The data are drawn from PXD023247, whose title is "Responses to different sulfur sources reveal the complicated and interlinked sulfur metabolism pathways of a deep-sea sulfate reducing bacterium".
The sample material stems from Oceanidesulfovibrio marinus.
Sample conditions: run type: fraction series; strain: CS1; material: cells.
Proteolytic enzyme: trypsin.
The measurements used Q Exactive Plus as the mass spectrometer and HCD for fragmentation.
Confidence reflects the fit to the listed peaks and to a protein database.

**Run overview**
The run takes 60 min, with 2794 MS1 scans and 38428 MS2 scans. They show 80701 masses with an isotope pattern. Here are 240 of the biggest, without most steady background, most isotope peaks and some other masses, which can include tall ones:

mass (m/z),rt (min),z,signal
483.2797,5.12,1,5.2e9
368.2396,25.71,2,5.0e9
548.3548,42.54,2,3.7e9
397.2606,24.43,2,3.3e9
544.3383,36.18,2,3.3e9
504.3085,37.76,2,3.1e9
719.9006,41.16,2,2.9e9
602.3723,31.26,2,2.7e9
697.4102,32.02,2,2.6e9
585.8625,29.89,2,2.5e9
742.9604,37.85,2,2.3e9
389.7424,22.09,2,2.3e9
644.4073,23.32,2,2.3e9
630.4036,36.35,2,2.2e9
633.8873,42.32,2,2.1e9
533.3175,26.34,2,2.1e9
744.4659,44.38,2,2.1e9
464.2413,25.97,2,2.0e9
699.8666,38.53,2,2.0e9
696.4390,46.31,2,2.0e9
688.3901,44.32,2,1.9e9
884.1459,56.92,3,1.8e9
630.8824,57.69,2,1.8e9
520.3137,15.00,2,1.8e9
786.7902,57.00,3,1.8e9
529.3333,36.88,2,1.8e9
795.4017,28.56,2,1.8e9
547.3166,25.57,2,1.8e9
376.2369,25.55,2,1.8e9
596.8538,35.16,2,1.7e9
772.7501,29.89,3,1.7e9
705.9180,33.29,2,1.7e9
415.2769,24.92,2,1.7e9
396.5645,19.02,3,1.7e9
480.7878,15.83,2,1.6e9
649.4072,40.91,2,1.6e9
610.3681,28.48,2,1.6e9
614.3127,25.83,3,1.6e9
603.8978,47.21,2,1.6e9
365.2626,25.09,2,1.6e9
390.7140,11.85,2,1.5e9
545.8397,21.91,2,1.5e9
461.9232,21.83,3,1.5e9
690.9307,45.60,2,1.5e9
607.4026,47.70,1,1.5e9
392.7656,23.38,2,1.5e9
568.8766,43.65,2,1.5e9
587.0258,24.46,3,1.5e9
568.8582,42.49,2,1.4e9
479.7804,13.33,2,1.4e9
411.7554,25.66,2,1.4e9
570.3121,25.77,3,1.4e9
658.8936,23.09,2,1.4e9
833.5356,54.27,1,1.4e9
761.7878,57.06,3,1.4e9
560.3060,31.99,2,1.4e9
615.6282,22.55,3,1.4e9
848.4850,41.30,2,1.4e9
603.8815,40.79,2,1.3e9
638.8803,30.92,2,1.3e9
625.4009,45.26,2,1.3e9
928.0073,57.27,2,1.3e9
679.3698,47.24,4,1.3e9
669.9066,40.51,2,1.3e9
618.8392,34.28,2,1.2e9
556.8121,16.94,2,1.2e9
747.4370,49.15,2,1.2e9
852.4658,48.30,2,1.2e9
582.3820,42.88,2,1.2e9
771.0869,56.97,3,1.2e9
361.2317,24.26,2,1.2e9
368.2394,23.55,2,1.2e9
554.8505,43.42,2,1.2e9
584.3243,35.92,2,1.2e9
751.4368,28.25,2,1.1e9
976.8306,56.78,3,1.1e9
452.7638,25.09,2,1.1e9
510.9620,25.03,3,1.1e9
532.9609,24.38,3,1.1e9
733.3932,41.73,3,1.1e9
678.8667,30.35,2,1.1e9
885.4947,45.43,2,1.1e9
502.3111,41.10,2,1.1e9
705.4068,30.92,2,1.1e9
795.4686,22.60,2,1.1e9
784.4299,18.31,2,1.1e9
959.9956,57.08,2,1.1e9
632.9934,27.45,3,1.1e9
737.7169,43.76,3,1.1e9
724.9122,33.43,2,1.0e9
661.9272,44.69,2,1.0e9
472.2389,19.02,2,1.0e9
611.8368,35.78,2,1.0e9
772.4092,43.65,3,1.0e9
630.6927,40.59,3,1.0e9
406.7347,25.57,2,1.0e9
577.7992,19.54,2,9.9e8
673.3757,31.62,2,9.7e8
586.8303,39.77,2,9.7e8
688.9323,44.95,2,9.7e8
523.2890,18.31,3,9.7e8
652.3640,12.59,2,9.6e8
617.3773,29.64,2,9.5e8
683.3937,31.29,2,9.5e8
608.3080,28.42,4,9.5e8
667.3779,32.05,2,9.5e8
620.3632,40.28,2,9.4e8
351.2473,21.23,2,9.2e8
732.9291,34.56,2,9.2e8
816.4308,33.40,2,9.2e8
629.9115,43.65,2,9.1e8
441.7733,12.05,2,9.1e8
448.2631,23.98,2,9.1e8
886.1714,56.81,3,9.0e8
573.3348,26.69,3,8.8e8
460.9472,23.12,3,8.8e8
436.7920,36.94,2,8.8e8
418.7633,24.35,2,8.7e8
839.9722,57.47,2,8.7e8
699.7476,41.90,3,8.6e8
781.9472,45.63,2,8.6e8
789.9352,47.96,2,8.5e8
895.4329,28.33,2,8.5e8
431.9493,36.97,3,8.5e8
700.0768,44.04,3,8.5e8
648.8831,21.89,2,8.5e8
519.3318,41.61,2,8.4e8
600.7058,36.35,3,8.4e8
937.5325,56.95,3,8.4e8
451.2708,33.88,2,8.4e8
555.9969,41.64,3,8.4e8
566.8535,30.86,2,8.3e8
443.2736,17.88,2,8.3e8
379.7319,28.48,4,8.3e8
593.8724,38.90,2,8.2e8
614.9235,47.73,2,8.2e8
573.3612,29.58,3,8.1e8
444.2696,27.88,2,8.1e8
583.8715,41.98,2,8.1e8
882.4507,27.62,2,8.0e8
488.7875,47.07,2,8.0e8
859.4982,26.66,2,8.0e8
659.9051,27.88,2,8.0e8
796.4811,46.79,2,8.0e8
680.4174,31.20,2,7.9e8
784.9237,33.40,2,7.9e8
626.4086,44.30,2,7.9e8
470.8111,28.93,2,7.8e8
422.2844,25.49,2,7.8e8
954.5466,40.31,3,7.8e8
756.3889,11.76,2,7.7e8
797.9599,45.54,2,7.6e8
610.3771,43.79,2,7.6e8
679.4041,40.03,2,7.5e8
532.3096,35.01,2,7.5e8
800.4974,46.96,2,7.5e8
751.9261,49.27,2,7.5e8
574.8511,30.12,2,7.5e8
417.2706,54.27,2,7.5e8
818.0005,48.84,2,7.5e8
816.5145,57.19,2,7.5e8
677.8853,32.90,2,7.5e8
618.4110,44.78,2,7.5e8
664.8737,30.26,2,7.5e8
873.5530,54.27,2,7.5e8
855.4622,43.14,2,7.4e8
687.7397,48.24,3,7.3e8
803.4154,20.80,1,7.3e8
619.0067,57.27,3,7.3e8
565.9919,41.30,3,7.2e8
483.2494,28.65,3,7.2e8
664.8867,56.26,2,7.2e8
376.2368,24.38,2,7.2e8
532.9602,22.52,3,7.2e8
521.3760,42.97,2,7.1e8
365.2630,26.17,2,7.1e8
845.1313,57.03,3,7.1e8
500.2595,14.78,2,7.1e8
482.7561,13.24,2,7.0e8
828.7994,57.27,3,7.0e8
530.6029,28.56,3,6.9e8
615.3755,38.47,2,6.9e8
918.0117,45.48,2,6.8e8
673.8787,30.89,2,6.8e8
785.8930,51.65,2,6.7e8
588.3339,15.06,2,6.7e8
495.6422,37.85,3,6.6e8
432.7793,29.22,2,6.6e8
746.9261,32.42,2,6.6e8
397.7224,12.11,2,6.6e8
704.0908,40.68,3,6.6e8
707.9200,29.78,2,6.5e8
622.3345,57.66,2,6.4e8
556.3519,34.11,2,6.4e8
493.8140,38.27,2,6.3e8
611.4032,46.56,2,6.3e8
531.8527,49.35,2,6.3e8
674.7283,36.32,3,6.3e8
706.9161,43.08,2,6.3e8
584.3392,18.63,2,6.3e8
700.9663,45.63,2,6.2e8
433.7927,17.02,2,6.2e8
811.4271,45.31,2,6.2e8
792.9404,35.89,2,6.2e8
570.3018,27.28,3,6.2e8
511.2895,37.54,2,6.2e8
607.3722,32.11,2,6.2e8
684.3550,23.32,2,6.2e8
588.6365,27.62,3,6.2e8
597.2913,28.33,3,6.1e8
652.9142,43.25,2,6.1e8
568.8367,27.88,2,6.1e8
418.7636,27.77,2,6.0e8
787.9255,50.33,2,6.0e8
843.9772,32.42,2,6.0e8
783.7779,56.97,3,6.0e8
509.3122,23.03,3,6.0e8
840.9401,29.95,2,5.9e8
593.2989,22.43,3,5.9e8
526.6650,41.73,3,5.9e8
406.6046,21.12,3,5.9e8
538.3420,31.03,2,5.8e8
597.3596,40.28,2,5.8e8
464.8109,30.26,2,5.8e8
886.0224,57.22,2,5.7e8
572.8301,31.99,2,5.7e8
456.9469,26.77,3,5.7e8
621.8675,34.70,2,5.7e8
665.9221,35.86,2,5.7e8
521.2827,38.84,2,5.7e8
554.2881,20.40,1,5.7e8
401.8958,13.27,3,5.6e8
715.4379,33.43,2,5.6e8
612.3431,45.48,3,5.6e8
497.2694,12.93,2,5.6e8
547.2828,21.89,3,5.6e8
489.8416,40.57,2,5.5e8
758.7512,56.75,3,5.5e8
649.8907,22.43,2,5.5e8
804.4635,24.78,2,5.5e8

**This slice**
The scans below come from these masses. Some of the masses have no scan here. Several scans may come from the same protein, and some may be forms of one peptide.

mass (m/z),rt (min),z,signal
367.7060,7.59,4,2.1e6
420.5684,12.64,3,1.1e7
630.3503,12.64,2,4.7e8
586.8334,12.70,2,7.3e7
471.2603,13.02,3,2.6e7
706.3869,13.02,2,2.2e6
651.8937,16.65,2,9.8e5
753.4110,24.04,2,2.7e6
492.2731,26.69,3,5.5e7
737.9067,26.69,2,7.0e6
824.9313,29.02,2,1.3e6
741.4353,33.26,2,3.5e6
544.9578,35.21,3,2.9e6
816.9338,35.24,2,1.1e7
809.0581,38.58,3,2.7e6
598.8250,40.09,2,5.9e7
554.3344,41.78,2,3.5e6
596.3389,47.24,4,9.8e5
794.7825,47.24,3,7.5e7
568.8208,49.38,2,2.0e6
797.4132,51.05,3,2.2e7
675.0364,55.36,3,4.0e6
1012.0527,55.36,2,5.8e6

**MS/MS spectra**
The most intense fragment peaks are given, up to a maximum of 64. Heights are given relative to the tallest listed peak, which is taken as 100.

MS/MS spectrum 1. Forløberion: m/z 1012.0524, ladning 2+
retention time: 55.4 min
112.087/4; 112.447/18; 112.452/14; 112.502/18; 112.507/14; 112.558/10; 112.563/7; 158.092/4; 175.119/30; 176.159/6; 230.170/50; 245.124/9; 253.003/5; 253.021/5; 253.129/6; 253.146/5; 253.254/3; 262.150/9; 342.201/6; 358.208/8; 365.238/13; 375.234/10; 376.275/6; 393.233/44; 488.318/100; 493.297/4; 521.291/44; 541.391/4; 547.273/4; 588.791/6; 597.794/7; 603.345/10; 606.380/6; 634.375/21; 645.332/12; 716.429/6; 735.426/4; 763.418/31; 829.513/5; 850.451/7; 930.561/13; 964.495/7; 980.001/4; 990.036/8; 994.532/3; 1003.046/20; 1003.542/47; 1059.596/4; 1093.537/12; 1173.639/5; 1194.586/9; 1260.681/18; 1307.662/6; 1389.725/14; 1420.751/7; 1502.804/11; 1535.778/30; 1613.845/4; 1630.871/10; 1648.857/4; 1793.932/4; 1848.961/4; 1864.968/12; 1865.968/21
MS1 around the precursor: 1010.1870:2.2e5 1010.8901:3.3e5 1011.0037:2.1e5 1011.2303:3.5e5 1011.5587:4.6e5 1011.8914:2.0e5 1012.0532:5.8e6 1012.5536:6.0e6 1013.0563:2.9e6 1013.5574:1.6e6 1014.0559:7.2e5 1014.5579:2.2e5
Peptide: [TMT6plex]-YQLESNETLLDILSR
Confidence: 0.99
Not ruled out: -
Source protein: Polysaccharide export outer membrane protein (E8L03_20180, A0ABX6NK97)
What each peak is:
| m/z | ion |
|---|---|
| 175.119 | y1 |
| 262.150 | y2 |
| 375.234 | y3 |
| 488.318 | y4 |
| 603.345 | y5 |
| 716.429 | y6 |
| 829.513 | y7 |
| 930.561 | y8 |
| 1059.596 | y9 |
| 1173.639 | y10 |
| 1260.681 | y11 |
| 1389.725 | y12 |
| 1502.804 | y13 |
| 1630.871 | y14 |
| 393.233 | b1 |
| 521.291 | b2 |
| 634.375 | b3 |
| 763.418 | b4 |
| 850.451 | b5 |
| 964.495 | b6 |
| 1093.537 | b7 |
| 1194.586 | b8 |
| 1307.662 | b9 |
| 1420.751 | b10 |
| 1535.778 | b11 |
| 1648.857 | b12 |
| 1848.961 | b14 |
| 158.092 | y1-NH3 |
| 245.124 | y2-NH3 |
| 358.208 | y3-NH3 |
| 1613.845 | y14-NH3 |
| 365.238 | a1 |
| 493.297 | a2 |
| 606.380 | a3 |
| 735.426 | a4 |
| 1003.046 | prec-H2O 2+ |
| 1003.542 | prec-NH3 2+ |
| 342.201 | internal-LLD |
| 112.087 | immonium R-NH3 |
| 230.170 | intact tag |

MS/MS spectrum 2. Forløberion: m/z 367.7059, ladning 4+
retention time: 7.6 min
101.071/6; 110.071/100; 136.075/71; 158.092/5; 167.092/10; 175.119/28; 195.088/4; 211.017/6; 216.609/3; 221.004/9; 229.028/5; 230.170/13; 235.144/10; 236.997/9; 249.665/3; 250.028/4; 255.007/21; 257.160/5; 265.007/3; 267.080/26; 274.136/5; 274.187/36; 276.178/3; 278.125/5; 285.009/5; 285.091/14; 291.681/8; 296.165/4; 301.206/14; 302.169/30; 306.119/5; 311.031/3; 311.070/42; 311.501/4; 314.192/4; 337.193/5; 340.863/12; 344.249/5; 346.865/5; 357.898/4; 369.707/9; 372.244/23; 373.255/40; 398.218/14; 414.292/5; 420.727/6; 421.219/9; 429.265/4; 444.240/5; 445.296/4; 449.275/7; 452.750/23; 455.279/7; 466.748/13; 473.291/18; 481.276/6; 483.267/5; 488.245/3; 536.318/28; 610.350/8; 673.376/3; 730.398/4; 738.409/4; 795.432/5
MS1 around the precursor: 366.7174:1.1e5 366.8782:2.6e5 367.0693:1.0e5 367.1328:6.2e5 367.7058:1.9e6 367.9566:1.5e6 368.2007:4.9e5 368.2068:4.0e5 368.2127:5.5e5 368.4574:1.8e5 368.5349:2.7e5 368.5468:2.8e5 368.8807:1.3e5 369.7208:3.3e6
Peptide: unidentified

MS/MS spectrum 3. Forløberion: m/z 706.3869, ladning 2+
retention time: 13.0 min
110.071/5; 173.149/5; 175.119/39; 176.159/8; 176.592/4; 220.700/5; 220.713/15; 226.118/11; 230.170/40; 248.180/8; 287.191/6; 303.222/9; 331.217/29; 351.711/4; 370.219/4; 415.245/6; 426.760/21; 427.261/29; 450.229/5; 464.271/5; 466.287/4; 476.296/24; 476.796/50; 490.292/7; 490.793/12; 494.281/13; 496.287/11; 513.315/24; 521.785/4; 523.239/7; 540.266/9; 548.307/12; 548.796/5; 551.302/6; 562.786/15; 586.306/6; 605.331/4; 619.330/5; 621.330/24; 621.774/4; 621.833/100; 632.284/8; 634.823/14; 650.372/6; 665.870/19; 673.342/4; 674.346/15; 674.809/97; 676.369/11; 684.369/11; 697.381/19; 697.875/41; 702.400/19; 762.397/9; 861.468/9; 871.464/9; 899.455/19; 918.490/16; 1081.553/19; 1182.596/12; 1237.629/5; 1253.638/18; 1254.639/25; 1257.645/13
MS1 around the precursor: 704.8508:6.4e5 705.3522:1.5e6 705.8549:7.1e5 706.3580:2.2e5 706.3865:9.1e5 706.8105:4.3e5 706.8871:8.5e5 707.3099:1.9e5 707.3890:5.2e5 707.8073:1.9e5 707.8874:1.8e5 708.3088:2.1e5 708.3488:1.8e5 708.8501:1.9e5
Peptide: [TMT6plex]-TYGPNHPQIR
Confidence: 0.99
Not ruled out: -
Source protein: Polysaccharide biosynthesis tyrosine autokinase (E8L03_20185, A0ABX6NK86)
What each peak is:
| m/z | ion |
|---|---|
| 175.119 | y1 |
| 513.315 | y4 |
| 650.372 | y5 |
| 861.468 | y7 |
| 918.490 | y8 |
| 1081.553 | y9 |
| 331.217 | b1 |
| 494.281 | b2 |
| 551.302 | b3 |
| 762.397 | b5 |
| 899.455 | b6 |
| 450.229 | b6 2+ |
| 562.786 | b8 2+ |
| 619.330 | b9 2+ |
| 496.287 | y4-NH3 |
| 303.222 | a1 |
| 466.287 | a2 |
| 871.464 | a6 |
| 697.381 | prec-H2O 2+ |
| 697.875 | prec-NH3 2+ |
| 110.071 | immonium H |
| 230.170 | intact tag |

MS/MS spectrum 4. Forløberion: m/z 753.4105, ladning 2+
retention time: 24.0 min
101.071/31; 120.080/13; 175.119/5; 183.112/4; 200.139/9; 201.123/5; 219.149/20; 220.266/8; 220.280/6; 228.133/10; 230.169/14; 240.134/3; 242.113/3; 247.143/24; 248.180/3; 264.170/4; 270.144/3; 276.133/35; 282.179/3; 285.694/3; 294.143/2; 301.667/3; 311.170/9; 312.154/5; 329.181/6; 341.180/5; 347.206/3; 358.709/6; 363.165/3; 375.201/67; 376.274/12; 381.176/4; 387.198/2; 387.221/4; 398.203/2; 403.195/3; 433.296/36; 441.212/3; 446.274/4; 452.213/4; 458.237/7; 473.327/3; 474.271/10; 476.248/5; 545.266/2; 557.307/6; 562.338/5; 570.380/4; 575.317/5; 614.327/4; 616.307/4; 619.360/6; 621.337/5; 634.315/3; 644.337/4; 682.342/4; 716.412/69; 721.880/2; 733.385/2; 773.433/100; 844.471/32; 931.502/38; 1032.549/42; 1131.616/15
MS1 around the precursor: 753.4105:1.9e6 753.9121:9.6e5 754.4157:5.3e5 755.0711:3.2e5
Peptide: VFQVTSAGPGEGK[TMT6plex]
Confidence: 0.99
Not ruled out: -
Source protein: Polysaccharide biosynthesis tyrosine autokinase (E8L03_20185, A0ABX6NK86)
What each peak is:
| m/z | ion |
|---|---|
| 376.274 | y1 |
| 433.296 | y2 |
| 562.338 | y3 |
| 619.360 | y4 |
| 716.412 | y5 |
| 773.433 | y6 |
| 387.221 | y6 2+ |
| 844.471 | y7 |
| 931.502 | y8 |
| 1032.549 | y9 |
| 1131.616 | y10 |
| 247.143 | b2 |
| 375.201 | b3 |
| 474.271 | b4 |
| 575.317 | b5 |
| 733.385 | b7 |
| 621.337 | y11-H2O 2+ |
| 557.307 | b5-H2O |
| 644.337 | b6-H2O |
| 219.149 | a2 |
| 347.206 | a3 |
| 446.274 | a4 |
| 183.112 | internal-VT-H2O |
| 200.139 | internal-QV-CO |
| 201.123 | internal-VT |
| 228.133 | internal-QV |
| 276.133 | internal-FQ |
| 311.170 | internal-QVT-H2O |
| 329.181 | internal-QVT |
| 476.248 | internal-FQVT |
| 101.071 | immonium Q |
| 120.080 | immonium F |
| 230.169 | intact tag |

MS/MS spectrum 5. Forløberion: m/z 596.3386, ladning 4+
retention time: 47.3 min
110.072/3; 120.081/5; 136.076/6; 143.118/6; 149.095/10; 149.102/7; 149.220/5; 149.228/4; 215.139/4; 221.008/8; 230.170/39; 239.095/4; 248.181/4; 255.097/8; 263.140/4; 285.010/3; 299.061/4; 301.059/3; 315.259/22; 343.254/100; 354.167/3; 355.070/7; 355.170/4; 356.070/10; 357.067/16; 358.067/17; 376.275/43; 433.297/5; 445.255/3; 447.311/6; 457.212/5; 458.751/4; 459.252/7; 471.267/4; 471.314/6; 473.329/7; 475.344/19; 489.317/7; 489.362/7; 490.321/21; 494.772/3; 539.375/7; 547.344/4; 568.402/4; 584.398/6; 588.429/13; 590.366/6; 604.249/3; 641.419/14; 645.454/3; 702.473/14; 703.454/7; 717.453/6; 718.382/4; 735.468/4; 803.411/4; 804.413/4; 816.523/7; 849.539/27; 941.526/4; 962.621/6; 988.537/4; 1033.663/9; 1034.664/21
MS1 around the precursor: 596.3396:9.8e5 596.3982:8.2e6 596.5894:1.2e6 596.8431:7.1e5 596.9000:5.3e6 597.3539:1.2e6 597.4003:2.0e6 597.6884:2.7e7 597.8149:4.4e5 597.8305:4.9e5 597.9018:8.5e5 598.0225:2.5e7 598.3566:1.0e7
Peptide: [TMT6plex]-ALGIGIDDTAATIHDELAK[TMT6plex]
Confidence: 0.90
Not ruled out: -
Source protein: Methionyl-tRNA formyltransferase (fmt, A0A6P1ZLD5)
What each peak is:
| m/z | ion |
|---|---|
| 376.275 | y1 |
| 447.311 | y2 |
| 941.526 | y6 |
| 471.267 | y6 2+ |
| 471.314 | b3 |
| 584.398 | b4 |
| 641.419 | b5 |
| 110.072 | immonium H |
| 230.170 | intact tag |
Probable second peptide in the scan: [TMT6plex]-IFGGLVK[TMT6plex], charge 2, m/z 596.40; its peaks: y2 475.344, b2 490.321, b3 547.344, y3 588.429, y4 645.454, y5 702.473, b5 717.453, b6 816.523, y6 849.539

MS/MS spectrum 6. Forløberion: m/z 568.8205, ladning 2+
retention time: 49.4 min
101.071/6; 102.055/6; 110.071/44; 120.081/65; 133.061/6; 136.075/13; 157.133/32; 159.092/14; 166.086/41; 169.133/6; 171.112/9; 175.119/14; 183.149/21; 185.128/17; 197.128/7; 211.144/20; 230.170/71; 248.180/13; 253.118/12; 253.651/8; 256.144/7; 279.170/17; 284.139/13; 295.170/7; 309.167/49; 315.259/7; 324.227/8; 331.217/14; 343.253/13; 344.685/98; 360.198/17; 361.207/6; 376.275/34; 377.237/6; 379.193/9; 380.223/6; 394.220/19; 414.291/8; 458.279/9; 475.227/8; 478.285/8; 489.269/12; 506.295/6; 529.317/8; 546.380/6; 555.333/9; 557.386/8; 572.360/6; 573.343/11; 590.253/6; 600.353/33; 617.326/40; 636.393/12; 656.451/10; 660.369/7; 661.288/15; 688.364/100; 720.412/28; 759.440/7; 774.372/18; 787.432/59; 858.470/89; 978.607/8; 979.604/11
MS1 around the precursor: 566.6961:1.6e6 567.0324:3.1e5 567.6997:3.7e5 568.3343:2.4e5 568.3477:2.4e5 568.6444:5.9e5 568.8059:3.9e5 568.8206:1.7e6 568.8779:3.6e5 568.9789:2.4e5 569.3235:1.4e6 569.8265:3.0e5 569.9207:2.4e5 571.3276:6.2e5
Peptide: [TMT6plex]-MQQAVAIF
Confidence: 0.99
Not ruled out: -
Source protein: Polysaccharide biosynthesis tyrosine autokinase (E8L03_20185, A0ABX6NK86)
What each peak is:
| m/z | ion |
|---|---|
| 166.086 | y1 |
| 279.170 | y2 |
| 361.207 | b1 |
| 489.269 | b2 |
| 617.326 | b3 |
| 688.364 | b4 |
| 787.432 | b5 |
| 858.470 | b6 |
| 660.369 | a4 |
| 759.440 | a5 |
| 101.071 | immonium Q |
| 120.081 | immonium F |
| 230.170 | intact tag |

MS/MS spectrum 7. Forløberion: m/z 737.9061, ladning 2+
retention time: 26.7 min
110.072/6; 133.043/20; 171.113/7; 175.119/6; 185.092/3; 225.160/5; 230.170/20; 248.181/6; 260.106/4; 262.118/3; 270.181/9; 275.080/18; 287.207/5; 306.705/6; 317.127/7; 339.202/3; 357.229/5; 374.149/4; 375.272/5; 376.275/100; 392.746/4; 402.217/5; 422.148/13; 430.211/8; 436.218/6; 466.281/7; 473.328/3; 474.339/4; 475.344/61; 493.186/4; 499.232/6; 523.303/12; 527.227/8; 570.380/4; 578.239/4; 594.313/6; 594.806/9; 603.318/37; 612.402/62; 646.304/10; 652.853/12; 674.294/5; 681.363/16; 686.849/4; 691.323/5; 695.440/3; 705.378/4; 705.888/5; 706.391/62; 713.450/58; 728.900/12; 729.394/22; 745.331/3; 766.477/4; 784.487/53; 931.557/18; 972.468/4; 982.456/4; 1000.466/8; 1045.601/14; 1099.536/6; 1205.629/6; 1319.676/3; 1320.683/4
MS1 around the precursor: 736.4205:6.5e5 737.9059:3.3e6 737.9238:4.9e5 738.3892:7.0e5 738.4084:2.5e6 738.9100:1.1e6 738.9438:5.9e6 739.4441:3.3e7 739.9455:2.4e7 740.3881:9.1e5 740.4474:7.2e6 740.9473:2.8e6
Peptide: LGVC[Carbamidomethyl]NFATHVK[TMT6plex]
Confidence: 0.99
Not ruled out: -
Source protein: Uncharacterized protein (DQK91_05520, A0A6P1ZLS7)
What each peak is:
| m/z | ion |
|---|---|
| 376.275 | y1 |
| 475.344 | y2 |
| 612.402 | y3 |
| 713.450 | y4 |
| 784.487 | y5 |
| 392.746 | y5 2+ |
| 931.557 | y6 |
| 466.281 | y6 2+ |
| 1045.601 | y7 |
| 523.303 | y7 2+ |
| 1205.629 | y8 |
| 603.318 | y8 2+ |
| 652.853 | y9 2+ |
| 681.363 | y10 2+ |
| 171.113 | b2 |
| 270.181 | b3 |
| 430.211 | b4 |
| 691.323 | b6 |
| 1000.466 | b9 |
| 1099.536 | b10 |
| 695.440 | y4-H2O |
| 766.477 | y5-H2O |
| 594.313 | y8-H2O 2+ |
| 594.806 | y8-NH3 2+ |
| 527.227 | b5-NH3 |
| 674.294 | b6-NH3 |
| 745.331 | b7-NH3 |
| 982.456 | b9-H2O |
| 402.217 | a4 |
| 972.468 | a9 |
| 728.900 | prec-H2O 2+ |
| 729.394 | prec-NH3 2+ |
| 260.106 | internal-VC[Carbamidomethyl] |
| 262.118 | internal-NF |
| 275.080 | internal-C[Carbamidomethyl]N |
| 317.127 | internal-GVC[Carbamidomethyl] |
| 374.149 | internal-VC[Carbamidomethyl]N |
| 422.148 | internal-C[Carbamidomethyl]NF |
| 493.186 | internal-C[Carbamidomethyl]NFA |
| 110.072 | immonium H |
| 133.043 | immonium C(cam) |
| 230.170 | intact tag |

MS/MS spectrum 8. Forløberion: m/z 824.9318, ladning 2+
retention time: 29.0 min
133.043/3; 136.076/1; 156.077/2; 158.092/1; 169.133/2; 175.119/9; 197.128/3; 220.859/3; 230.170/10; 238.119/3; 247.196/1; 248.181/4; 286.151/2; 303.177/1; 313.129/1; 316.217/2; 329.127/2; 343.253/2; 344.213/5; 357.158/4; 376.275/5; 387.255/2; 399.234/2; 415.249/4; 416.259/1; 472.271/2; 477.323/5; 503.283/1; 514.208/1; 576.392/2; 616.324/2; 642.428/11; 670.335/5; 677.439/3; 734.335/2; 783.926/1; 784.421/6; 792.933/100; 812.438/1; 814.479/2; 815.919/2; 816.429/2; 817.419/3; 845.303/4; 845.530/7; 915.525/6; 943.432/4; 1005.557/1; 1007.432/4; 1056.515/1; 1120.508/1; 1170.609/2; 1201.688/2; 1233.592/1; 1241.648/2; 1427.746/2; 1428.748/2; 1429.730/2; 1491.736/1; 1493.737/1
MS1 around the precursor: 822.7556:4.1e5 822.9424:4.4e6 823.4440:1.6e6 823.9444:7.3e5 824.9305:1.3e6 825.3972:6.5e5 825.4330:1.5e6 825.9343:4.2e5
Peptide: [TMT6plex]-NAGM[Oxidation]DTGDILLQR
Confidence: 0.99
Not ruled out: -
Source protein: Methionyl-tRNA formyltransferase (fmt, A0A6P1ZLD5)
What each peak is:
| m/z | ion |
|---|---|
| 175.119 | y1 |
| 303.177 | y2 |
| 416.259 | y3 |
| 642.428 | y5 |
| 814.479 | y7 |
| 915.525 | y8 |
| 344.213 | b1 |
| 415.249 | b2 |
| 472.271 | b3 |
| 734.335 | b5 |
| 1007.432 | b8 |
| 1120.508 | b9 |
| 1233.592 | b10 |
| 158.092 | y1-NH3 |
| 286.151 | y2-NH3 |
| 399.234 | y3-NH3 |
| 1170.609 | y11-CH4SO |
| 1241.648 | y12-CH4SO |
| 670.335 | b5-CH4SO |
| 943.432 | b8-CH4SO |
| 1056.515 | b9-CH4SO |
| 316.217 | a1 |
| 387.255 | a2 |
| 792.933 | prec-CH4SO 2+ |
| 815.919 | prec-H2O 2+ |
| 230.170 | intact tag |

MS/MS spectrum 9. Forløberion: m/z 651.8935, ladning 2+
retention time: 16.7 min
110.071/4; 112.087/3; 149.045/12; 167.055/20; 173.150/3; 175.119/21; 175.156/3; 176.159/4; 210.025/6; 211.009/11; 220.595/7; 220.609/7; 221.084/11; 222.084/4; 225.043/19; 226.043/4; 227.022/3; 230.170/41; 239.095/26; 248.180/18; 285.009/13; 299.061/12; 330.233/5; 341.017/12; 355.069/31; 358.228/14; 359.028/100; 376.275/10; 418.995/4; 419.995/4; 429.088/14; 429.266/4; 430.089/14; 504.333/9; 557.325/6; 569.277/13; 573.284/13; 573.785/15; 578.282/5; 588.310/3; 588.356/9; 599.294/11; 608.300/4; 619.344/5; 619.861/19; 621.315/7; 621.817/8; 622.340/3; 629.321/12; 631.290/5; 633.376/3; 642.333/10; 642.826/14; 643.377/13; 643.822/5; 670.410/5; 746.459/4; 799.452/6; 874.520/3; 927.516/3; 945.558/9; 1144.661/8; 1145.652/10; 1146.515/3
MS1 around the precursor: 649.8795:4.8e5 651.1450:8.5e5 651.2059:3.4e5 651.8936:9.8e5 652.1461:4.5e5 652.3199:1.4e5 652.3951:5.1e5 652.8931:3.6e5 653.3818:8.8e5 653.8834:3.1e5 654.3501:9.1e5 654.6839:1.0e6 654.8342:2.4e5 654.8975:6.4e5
Peptide: [TMT6plex]-QAQLEQK[TMT6plex]
Confidence: 0.90
Not ruled out: -
Source protein: Flagellar motility protein MotE, a chaperone for MotC folding (E8L03_14140, A0ABX6NIM1)
What each peak is:
| m/z | ion |
|---|---|
| 376.275 | y1 |
| 504.333 | y2 |
| 633.376 | y3 |
| 746.459 | y4 |
| 874.520 | y5 |
| 945.558 | y6 |
| 358.228 | b1 |
| 429.266 | b2 |
| 557.325 | b3 |
| 670.410 | b4 |
| 799.452 | b5 |
| 927.516 | b6 |
| 330.233 | a1 |
| 643.377 | prec-NH3 2+ |
| 230.170 | intact tag |

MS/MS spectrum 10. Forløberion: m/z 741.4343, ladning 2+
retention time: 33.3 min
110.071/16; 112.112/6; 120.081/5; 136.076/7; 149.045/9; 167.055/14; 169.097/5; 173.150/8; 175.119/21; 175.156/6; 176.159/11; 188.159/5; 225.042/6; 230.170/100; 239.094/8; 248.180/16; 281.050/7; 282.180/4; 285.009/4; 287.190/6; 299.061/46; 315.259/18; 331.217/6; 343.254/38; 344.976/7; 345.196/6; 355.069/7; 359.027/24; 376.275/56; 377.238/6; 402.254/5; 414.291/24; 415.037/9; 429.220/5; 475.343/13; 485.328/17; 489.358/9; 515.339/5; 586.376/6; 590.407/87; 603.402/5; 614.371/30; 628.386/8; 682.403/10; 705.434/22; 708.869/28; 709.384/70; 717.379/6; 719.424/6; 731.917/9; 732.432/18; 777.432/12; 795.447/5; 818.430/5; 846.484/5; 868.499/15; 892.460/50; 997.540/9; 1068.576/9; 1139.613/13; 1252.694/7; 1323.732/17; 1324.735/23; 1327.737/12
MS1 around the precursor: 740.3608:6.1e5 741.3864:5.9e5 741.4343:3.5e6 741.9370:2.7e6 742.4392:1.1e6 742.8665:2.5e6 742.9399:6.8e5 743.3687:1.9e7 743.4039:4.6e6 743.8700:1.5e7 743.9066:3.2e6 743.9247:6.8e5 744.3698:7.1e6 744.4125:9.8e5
Peptide: [TMT6plex]-LAAEYN[Deamidated]TLK[TMT6plex]
Confidence: 0.99
Not ruled out: -
Source protein: Polysaccharide biosynthesis tyrosine autokinase (E8L03_20185, A0ABX6NK86)
What each peak is:
| m/z | ion |
|---|---|
| 376.275 | y1 |
| 489.358 | y2 |
| 590.407 | y3 |
| 705.434 | y4 |
| 868.499 | y5 |
| 997.540 | y6 |
| 1068.576 | y7 |
| 1139.613 | y8 |
| 343.254 | b1 |
| 414.291 | b2 |
| 485.328 | b3 |
| 614.371 | b4 |
| 777.432 | b5 |
| 892.460 | b6 |
| 315.259 | a1 |
| 586.376 | a4 |
| 732.432 | prec-H2O 2+ |
| 136.076 | immonium Y |
| 230.170 | intact tag |

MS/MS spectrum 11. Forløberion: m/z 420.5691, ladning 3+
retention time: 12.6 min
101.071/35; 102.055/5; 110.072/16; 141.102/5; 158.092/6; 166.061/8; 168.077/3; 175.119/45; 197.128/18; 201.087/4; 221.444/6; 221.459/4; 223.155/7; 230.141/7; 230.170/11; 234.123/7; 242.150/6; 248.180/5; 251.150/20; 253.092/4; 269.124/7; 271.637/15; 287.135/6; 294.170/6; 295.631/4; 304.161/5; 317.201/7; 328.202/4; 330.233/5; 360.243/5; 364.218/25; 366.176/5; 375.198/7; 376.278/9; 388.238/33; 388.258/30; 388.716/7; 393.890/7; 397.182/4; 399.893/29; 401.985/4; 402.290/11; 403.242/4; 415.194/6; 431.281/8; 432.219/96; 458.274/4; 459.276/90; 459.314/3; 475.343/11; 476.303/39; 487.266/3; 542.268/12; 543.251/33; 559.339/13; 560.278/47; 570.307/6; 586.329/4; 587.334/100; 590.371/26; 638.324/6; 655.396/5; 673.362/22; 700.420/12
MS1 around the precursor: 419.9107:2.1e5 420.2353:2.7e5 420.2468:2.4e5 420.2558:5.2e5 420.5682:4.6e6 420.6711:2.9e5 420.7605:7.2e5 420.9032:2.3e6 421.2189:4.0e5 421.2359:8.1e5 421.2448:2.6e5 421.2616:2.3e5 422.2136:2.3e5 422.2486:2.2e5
Peptide: [TMT6plex]-SAAQLQGAER
Confidence: 0.99
Not ruled out: -
Source protein: Uncharacterized protein (DQK91_05520, A0A6P1ZLS7)
What each peak is:
| m/z | ion |
|---|---|
| 175.119 | y1 |
| 304.161 | y2 |
| 375.198 | y3 |
| 432.219 | y4 |
| 560.278 | y5 |
| 673.362 | y6 |
| 317.201 | b1 |
| 388.238 | b2 |
| 459.276 | b3 |
| 587.334 | b4 |
| 700.420 | b5 |
| 158.092 | y1-NH3 |
| 287.135 | y2-NH3 |
| 415.194 | y4-NH3 |
| 542.268 | y5-H2O |
| 543.251 | y5-NH3 |
| 271.637 | y5-H2O 2+ |
| 570.307 | b4-NH3 |
| 360.243 | a2 |
| 431.281 | a3 |
| 559.339 | a4 |
| 201.087 | internal-AE |
| 242.150 | internal-QL |
| 101.071 | immonium Q |
| 102.055 | immonium E |
| 230.170 | intact tag |

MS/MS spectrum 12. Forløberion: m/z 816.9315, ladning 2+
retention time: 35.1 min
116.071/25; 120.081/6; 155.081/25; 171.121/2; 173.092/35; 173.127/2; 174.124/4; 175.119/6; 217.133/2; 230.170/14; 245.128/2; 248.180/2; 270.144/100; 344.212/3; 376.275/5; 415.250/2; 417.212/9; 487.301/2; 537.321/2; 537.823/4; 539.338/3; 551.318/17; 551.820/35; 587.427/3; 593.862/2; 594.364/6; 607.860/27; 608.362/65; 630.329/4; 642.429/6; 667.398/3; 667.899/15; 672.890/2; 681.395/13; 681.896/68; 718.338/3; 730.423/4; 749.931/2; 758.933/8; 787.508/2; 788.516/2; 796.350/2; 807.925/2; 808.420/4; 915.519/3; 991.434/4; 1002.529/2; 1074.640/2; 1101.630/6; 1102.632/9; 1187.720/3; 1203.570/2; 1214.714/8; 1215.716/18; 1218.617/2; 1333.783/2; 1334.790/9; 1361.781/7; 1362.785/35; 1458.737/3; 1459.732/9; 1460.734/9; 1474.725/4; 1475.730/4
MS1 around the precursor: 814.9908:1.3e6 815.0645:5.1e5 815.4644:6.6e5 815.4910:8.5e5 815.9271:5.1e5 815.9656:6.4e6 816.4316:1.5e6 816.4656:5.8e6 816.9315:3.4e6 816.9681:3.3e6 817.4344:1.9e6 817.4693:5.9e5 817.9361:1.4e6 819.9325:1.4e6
Peptide: [TMT6plex]-NAGMDTGDILLQR
Confidence: 0.30
Not ruled out: none of these (0.70)
Source protein: Methionyl-tRNA formyltransferase (fmt, A0A6P1ZLD5), if the peptide is right
What each peak is:
| m/z | ion |
|---|---|
| 175.119 | y1 |
| 642.429 | y5 |
| 915.519 | y8 |
| 1218.617 | y11 |
| 344.212 | b1 |
| 415.250 | b2 |
| 718.338 | b5 |
| 991.434 | b8 |
| 1458.737 | b12 |
| 807.925 | prec-H2O 2+ |
| 808.420 | prec-NH3 2+ |
| 230.170 | intact tag |

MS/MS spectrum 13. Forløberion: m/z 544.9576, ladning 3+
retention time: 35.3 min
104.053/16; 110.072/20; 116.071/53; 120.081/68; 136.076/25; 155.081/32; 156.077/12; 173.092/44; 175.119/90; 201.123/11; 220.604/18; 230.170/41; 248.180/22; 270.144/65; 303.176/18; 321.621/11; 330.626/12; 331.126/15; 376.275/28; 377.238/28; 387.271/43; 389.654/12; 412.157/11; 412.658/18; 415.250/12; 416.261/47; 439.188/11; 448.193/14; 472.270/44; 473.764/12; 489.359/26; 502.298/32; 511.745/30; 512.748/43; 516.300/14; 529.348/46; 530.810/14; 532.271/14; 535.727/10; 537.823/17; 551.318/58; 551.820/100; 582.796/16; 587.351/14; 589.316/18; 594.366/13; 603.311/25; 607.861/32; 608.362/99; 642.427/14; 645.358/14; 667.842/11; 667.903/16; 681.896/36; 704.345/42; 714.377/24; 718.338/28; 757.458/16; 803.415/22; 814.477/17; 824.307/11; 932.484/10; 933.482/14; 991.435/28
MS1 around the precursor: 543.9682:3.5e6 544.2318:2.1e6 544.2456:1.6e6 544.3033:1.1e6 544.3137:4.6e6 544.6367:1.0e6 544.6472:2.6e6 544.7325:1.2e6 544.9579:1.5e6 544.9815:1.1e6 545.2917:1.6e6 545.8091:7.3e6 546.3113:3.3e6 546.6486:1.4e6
Compared with scan 8, the neutral mass is about 16.00 Da lighter. The peaks in common include scan 8's b2, b3, y1, y2, y3, y5 and y7. Moved by the same mass: that scan's b5 to 718.338, b8 to 991.435.
Peptide: [TMT6plex]-NAGMDTGDILLQR
Confidence: 0.99
Not ruled out: -
Source protein: Methionyl-tRNA formyltransferase (fmt, A0A6P1ZLD5)
What each peak is:
| m/z | ion |
|---|---|
| 175.119 | y1 |
| 303.176 | y2 |
| 416.261 | y3 |
| 529.348 | y4 |
| 642.427 | y5 |
| 757.458 | y6 |
| 814.477 | y7 |
| 415.250 | b2 |
| 472.270 | b3 |
| 603.311 | b4 |
| 718.338 | b5 |
| 991.435 | b8 |
| 104.053 | immonium M |
| 230.170 | intact tag |

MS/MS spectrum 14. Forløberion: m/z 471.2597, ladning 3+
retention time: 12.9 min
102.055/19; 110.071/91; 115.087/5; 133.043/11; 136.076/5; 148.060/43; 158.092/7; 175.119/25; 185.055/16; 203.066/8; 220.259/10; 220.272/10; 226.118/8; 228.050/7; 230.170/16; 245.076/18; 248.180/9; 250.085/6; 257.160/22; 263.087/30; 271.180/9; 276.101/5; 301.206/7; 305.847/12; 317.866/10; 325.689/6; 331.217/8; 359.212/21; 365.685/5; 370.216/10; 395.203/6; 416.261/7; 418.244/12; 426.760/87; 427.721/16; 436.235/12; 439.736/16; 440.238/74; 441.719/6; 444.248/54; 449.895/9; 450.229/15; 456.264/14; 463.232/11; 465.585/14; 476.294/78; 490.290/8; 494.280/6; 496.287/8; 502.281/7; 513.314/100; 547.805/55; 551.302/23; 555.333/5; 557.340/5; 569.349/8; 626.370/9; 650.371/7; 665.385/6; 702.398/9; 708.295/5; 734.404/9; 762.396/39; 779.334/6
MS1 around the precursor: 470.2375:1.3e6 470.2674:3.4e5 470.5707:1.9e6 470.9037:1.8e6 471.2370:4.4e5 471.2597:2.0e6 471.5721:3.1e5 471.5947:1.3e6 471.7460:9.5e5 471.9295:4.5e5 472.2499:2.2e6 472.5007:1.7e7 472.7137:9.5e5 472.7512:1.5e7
Same neutral mass as scan 3, at another charge and at about the same time. Recurring here: scan 3's b1, b2, b3, b5, b6 2+, y1, y4 and y5.
Peptide: [TMT6plex]-TYGPNHPQIR
Confidence: 0.99
Not ruled out: -
Source protein: Polysaccharide biosynthesis tyrosine autokinase (E8L03_20185, A0ABX6NK86)
What each peak is:
| m/z | ion |
|---|---|
| 175.119 | y1 |
| 416.261 | y3 |
| 513.314 | y4 |
| 257.160 | y4 2+ |
| 650.371 | y5 |
| 325.689 | y5 2+ |
| 331.217 | b1 |
| 494.280 | b2 |
| 551.302 | b3 |
| 762.396 | b5 |
| 450.229 | b6 2+ |
| 158.092 | y1-NH3 |
| 496.287 | y4-NH3 |
| 441.719 | b6-NH3 2+ |
| 734.404 | a5 |
| 465.585 | prec-NH3 3+ |
| 110.071 | immonium H |
| 136.076 | immonium Y |
| 230.170 | intact tag |

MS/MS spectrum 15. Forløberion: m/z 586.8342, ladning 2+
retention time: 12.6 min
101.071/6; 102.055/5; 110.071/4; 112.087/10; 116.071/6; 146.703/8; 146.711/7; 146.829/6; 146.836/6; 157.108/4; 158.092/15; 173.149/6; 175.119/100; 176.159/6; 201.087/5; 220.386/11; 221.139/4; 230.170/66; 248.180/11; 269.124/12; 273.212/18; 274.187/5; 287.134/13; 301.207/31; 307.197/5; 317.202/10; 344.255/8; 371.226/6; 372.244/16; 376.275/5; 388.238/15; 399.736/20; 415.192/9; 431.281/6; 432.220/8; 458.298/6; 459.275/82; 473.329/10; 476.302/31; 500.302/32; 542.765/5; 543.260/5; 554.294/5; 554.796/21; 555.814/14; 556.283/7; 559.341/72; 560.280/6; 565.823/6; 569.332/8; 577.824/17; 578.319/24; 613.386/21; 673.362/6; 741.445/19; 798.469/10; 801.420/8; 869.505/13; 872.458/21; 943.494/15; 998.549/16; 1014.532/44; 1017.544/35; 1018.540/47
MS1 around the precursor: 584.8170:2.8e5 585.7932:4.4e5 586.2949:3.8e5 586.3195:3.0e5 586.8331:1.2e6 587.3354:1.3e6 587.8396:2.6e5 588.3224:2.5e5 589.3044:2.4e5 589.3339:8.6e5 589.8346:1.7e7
Compared with scan 11, the neutral mass is about 87.03 Da lighter. The peaks in common include scan 11's y1, y4, y5 and y6. Moved by the same mass: scan 11's b2 to 301.207 (b1 here), b3 to 372.244 (b2 here), b4 to 500.302 (b3 here), b5 to 613.386 (b4 here).
Peptide: [TMT6plex]-AAQLQGAER
Confidence: 0.99
Not ruled out: -
Source protein: Uncharacterized protein (DQK91_05520, A0A6P1ZLS7)
What each peak is:
| m/z | ion |
|---|---|
| 175.119 | y1 |
| 432.220 | y4 |
| 560.280 | y5 |
| 673.362 | y6 |
| 801.420 | y7 |
| 872.458 | y8 |
| 301.207 | b1 |
| 372.244 | b2 |
| 500.302 | b3 |
| 613.386 | b4 |
| 741.445 | b5 |
| 798.469 | b6 |
| 869.505 | b7 |
| 998.549 | b8 |
| 157.108 | y1-H2O |
| 158.092 | y1-NH3 |
| 287.134 | y2-NH3 |
| 415.192 | y4-NH3 |
| 273.212 | a1 |
| 577.824 | prec-H2O 2+ |
| 578.319 | prec-NH3 2+ |
| 101.071 | immonium Q |
| 102.055 | immonium E |
| 112.087 | immonium R-NH3 |
| 230.170 | intact tag |

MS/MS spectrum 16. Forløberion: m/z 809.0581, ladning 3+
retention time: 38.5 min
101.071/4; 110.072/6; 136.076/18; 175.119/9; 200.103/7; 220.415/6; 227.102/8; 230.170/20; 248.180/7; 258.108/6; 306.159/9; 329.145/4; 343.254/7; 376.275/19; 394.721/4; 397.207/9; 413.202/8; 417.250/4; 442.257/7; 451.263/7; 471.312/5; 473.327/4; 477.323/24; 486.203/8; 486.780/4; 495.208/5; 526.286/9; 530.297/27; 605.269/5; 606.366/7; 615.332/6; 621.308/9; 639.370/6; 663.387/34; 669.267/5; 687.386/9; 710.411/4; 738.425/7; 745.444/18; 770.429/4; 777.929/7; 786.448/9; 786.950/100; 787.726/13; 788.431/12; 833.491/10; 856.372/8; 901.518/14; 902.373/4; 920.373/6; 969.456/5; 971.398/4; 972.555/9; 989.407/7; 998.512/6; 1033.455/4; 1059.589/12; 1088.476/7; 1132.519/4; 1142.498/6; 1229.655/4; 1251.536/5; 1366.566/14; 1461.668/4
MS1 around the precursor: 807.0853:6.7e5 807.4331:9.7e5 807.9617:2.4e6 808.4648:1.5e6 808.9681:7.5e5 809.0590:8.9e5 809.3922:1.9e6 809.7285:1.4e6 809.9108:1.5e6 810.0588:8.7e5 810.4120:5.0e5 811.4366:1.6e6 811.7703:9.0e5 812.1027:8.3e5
Peptide: [TMT6plex]-QITDTIAQEYINHSM[Oxidation]EMR
Confidence: 0.80
Not ruled out: [TMT6plex]-QITDTIAQEYINHSMEM[Oxidation]R (0.05); none of these (0.15)
These differ only in where the modification sits.
Source protein: Polysaccharide biosynthesis tyrosine autokinase (E8L03_20185, A0ABX6NK86)
What each peak is for the leading candidate:
| m/z | ion |
|---|---|
| 175.119 | y1 |
| 306.159 | y2 |
| 669.267 | y5 |
| 920.373 | y7 |
| 1033.455 | y8 |
| 471.312 | b2 |
| 687.386 | b4 |
| 788.431 | b5 |
| 901.518 | b6 |
| 972.555 | b7 |
| 1229.655 | b9 |
| 605.269 | y5-CH4SO |
| 856.372 | y7-CH4SO |
| 969.456 | y8-CH4SO |
| 1132.519 | y9-CH4SO |
| 770.429 | b5-H2O |
| 787.726 | prec-CH4SO 3+ |
| 101.071 | immonium Q |
| 110.072 | immonium H |
| 136.076 | immonium Y |
| 230.170 | intact tag |

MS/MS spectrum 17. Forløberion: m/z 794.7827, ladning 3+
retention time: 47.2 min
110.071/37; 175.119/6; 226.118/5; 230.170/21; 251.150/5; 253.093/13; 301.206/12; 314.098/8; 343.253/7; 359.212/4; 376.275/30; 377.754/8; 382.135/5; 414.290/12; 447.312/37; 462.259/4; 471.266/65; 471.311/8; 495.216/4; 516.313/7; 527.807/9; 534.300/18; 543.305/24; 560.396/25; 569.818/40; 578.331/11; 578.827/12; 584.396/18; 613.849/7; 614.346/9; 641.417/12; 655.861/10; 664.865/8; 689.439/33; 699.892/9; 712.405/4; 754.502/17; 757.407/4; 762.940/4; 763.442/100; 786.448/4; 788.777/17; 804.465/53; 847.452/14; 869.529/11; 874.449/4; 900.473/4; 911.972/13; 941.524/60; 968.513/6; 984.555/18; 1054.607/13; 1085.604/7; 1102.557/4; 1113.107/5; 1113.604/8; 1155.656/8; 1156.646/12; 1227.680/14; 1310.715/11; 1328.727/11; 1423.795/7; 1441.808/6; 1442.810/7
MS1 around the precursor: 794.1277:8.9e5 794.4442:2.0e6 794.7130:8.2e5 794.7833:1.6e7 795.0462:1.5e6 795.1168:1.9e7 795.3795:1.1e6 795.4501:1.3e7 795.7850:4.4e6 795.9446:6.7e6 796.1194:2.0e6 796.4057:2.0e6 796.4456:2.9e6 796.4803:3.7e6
Same neutral mass as scan 5, in a different charge state and at about the same time. The peaks in common include scan 5's b3, b4, b5, y1, y2, y6 and y6 2+.
Peptide: [TMT6plex]-ALGIGIDDTAATIHDELAK[TMT6plex]
Confidence: 0.99
Not ruled out: -
Source protein: Methionyl-tRNA formyltransferase (fmt, A0A6P1ZLD5)
What each peak is:
| m/z | ion |
|---|---|
| 376.275 | y1 |
| 447.312 | y2 |
| 560.396 | y3 |
| 689.439 | y4 |
| 804.465 | y5 |
| 941.524 | y6 |
| 471.266 | y6 2+ |
| 1054.607 | y7 |
| 527.807 | y7 2+ |
| 1155.656 | y8 |
| 578.331 | y8 2+ |
| 613.849 | y9 2+ |
| 699.892 | y11 2+ |
| 757.407 | y12 2+ |
| 301.206 | b1 |
| 414.290 | b2 |
| 471.311 | b3 |
| 584.396 | b4 |
| 641.417 | b5 |
| 754.502 | b6 |
| 869.529 | b7 |
| 984.555 | b8 |
| 1085.604 | b9 |
| 1156.646 | b10 |
| 1227.680 | b11 |
| 1328.727 | b12 |
| 1441.808 | b13 |
| 847.452 | b15 2+ |
| 911.972 | b16 2+ |
| 968.513 | b17 2+ |
| 786.448 | y5-H2O |
| 462.259 | y6-H2O 2+ |
| 569.818 | y8-NH3 2+ |
| 1310.715 | b12-H2O |
| 1423.795 | b13-H2O |
| 788.777 | prec-H2O 3+ |
| 251.150 | internal-IH |
| 253.093 | internal-HD |
| 382.135 | internal-HDE |
| 495.216 | internal-IHDE |
| 110.071 | immonium H |
| 230.170 | intact tag |
| 614.346 | y9 2+ 13C |
| 1442.810 | b13 13C |

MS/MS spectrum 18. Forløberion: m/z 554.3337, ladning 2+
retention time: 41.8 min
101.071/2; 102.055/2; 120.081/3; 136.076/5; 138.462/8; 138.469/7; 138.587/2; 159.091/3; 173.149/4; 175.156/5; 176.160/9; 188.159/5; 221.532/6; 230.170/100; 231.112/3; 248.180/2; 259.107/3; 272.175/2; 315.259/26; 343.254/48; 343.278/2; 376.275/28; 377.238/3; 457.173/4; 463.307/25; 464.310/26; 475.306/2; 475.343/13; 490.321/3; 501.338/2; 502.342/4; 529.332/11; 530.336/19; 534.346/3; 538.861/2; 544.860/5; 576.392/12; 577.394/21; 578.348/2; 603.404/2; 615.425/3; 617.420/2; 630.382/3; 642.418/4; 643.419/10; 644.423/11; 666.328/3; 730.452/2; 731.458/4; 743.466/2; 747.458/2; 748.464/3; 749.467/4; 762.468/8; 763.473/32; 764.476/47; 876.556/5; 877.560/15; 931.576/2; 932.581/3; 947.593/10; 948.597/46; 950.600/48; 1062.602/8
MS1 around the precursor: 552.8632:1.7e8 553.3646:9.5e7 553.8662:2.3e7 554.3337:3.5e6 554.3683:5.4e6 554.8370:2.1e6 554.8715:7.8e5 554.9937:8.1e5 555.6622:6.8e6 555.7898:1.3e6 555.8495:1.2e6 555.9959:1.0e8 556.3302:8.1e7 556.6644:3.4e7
Peptide: no reliable match

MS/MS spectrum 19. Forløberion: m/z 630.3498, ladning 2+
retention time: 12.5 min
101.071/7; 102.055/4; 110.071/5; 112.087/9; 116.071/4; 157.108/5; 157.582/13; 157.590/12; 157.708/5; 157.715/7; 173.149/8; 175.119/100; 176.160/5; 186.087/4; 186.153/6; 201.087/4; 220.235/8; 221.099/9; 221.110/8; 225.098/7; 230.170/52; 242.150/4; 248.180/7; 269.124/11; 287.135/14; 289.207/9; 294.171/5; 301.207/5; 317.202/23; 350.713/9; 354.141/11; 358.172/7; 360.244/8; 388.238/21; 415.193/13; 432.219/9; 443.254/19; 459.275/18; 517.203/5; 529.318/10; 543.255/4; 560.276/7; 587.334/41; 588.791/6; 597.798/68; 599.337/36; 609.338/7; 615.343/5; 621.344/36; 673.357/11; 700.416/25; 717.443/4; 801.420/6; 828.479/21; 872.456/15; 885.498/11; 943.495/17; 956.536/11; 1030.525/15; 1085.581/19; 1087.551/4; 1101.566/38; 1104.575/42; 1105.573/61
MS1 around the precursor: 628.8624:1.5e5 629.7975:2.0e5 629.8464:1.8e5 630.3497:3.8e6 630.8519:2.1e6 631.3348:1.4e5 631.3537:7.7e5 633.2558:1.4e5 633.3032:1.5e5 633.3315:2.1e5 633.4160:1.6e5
The same neutral mass as scan 11, at another charge and at about the same time. Shared peaks include scan 11's b2, b3, b4, b5, y1, y4, y5 and y6.
Peptide: [TMT6plex]-SAAQLQGAER
Confidence: 0.99
Not ruled out: -
Source protein: Uncharacterized protein (DQK91_05520, A0A6P1ZLS7)
What each peak is:
| m/z | ion |
|---|---|
| 175.119 | y1 |
| 432.219 | y4 |
| 560.276 | y5 |
| 673.357 | y6 |
| 801.420 | y7 |
| 872.456 | y8 |
| 943.495 | y9 |
| 317.202 | b1 |
| 388.238 | b2 |
| 459.275 | b3 |
| 587.334 | b4 |
| 700.416 | b5 |
| 828.479 | b6 |
| 885.498 | b7 |
| 956.536 | b8 |
| 1085.581 | b9 |
| 157.108 | y1-H2O |
| 287.135 | y2-NH3 |
| 358.172 | y3-NH3 |
| 415.193 | y4-NH3 |
| 543.255 | y5-NH3 |
| 289.207 | a1 |
| 360.244 | a2 |
| 621.344 | prec-H2O 2+ |
| 186.087 | internal-QG |
| 201.087 | internal-AE |
| 242.150 | internal-QL |
| 101.071 | immonium Q |
| 102.055 | immonium E |
| 112.087 | immonium R-NH3 |
| 230.170 | intact tag |

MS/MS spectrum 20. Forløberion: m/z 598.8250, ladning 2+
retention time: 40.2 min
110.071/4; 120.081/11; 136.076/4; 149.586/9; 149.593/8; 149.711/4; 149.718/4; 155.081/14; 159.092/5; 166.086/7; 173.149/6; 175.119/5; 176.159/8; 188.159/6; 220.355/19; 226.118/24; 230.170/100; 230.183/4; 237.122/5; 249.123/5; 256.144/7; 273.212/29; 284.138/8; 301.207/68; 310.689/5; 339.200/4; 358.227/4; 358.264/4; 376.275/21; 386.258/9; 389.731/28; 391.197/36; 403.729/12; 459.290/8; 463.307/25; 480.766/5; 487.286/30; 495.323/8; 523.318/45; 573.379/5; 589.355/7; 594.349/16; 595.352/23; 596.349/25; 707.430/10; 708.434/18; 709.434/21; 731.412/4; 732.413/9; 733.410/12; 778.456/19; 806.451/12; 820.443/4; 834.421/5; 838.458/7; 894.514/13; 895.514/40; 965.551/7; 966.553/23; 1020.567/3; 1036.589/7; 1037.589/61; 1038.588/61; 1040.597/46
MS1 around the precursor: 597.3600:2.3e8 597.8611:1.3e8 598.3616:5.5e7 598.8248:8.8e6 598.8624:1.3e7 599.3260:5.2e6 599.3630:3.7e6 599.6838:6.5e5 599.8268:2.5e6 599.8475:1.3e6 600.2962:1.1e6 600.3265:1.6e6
Peptide: [TMT6plex]-GVHPWPGAF
Confidence: 0.99
Not ruled out: -
Source protein: Methionyl-tRNA formyltransferase (fmt, A0A6P1ZLD5)
What each peak is:
| m/z | ion |
|---|---|
| 166.086 | y1 |
| 237.122 | y2 |
| 391.197 | y4 |
| 386.258 | b2 |
| 523.318 | b3 |
| 310.689 | b4 2+ |
| 806.451 | b5 |
| 403.729 | b5 2+ |
| 480.766 | b7 2+ |
| 358.264 | a2 |
| 495.323 | a3 |
| 778.456 | a5 |
| 110.071 | immonium H |
| 120.081 | immonium F |
| 159.092 | immonium W |
| 230.170 | intact tag |

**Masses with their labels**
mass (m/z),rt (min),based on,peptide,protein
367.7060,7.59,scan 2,unassigned,-
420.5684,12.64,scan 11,[TMT6plex]-SAAQLQGAER,Uncharacterized protein (A0A6P1ZLS7)
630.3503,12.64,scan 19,[TMT6plex]-SAAQLQGAER,Uncharacterized protein (A0A6P1ZLS7)
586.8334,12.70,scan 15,[TMT6plex]-AAQLQGAER,Uncharacterized protein (A0A6P1ZLS7)
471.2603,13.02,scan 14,[TMT6plex]-TYGPNHPQIR,Polysaccharide biosynthesis tyrosine autokinase (A0ABX6NK86)
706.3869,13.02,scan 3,[TMT6plex]-TYGPNHPQIR,Polysaccharide biosynthesis tyrosine autokinase (A0ABX6NK86)
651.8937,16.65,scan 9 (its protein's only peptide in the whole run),[TMT6plex]-QAQLEQK[TMT6plex],"Flagellar motility protein MotE, a chaperone for MotC folding (A0ABX6NIM1) (rests on one peptide)"
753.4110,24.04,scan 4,VFQVTSAGPGEGK[TMT6plex],Polysaccharide biosynthesis tyrosine autokinase (A0ABX6NK86)
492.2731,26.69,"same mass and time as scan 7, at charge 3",LGVC[Carbamidomethyl]NFATHVK[TMT6plex],Uncharacterized protein (A0A6P1ZLS7)
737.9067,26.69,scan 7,LGVC[Carbamidomethyl]NFATHVK[TMT6plex],Uncharacterized protein (A0A6P1ZLS7)
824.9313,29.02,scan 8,[TMT6plex]-NAGM[Oxidation]DTGDILLQR,fmt
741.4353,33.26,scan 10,[TMT6plex]-LAAEYN[Deamidated]TLK[TMT6plex],Polysaccharide biosynthesis tyrosine autokinase (A0ABX6NK86)
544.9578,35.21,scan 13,[TMT6plex]-NAGMDTGDILLQR,fmt
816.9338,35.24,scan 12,[TMT6plex]-NAGMDTGDILLQR (only a guess),"fmt, if the peptide is right"
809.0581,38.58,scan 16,[TMT6plex]-QITDTIAQEYINHSM[Oxidation]EMR (site uncertain),Polysaccharide biosynthesis tyrosine autokinase (A0ABX6NK86)
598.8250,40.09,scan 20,[TMT6plex]-GVHPWPGAF,fmt
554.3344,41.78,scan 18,unassigned,-
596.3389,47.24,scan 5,[TMT6plex]-ALGIGIDDTAATIHDELAK[TMT6plex],fmt
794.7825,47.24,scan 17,[TMT6plex]-ALGIGIDDTAATIHDELAK[TMT6plex],fmt
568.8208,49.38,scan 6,[TMT6plex]-MQQAVAIF,Polysaccharide biosynthesis tyrosine autokinase (A0ABX6NK86)
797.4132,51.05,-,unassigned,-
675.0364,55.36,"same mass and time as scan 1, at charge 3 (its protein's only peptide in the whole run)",[TMT6plex]-YQLESNETLLDILSR,Polysaccharide export outer membrane protein (A0ABX6NK97) (rests on one peptide)
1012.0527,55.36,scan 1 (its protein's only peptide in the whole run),[TMT6plex]-YQLESNETLLDILSR,Polysaccharide export outer membrane protein (A0ABX6NK97) (rests on one peptide)

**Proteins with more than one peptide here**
- Scans 3, 4, 6, 10, 14 and 16: 5 peptides of Polysaccharide biosynthesis tyrosine autokinase (E8L03_20185, A0ABX6NK86). These scans cover residues 154-161, 190-207, 327-336, 391-399 and 540-552 of its 750 residues.
- Scans 5, 8, 13, 17 and 20: 3 peptides of Methionyl-tRNA formyltransferase (fmt, A0A6P1ZLD5). These scans cover residues 135-166 and 222-230 of its 312 residues. Scan 12 may belong here too.
- Scans 7, 11, 15 and 19: 3 peptides of Uncharacterized protein (DQK91_05520, A0A6P1ZLS7). These scans cover residues 2-11 and 57-67 of its 91 residues.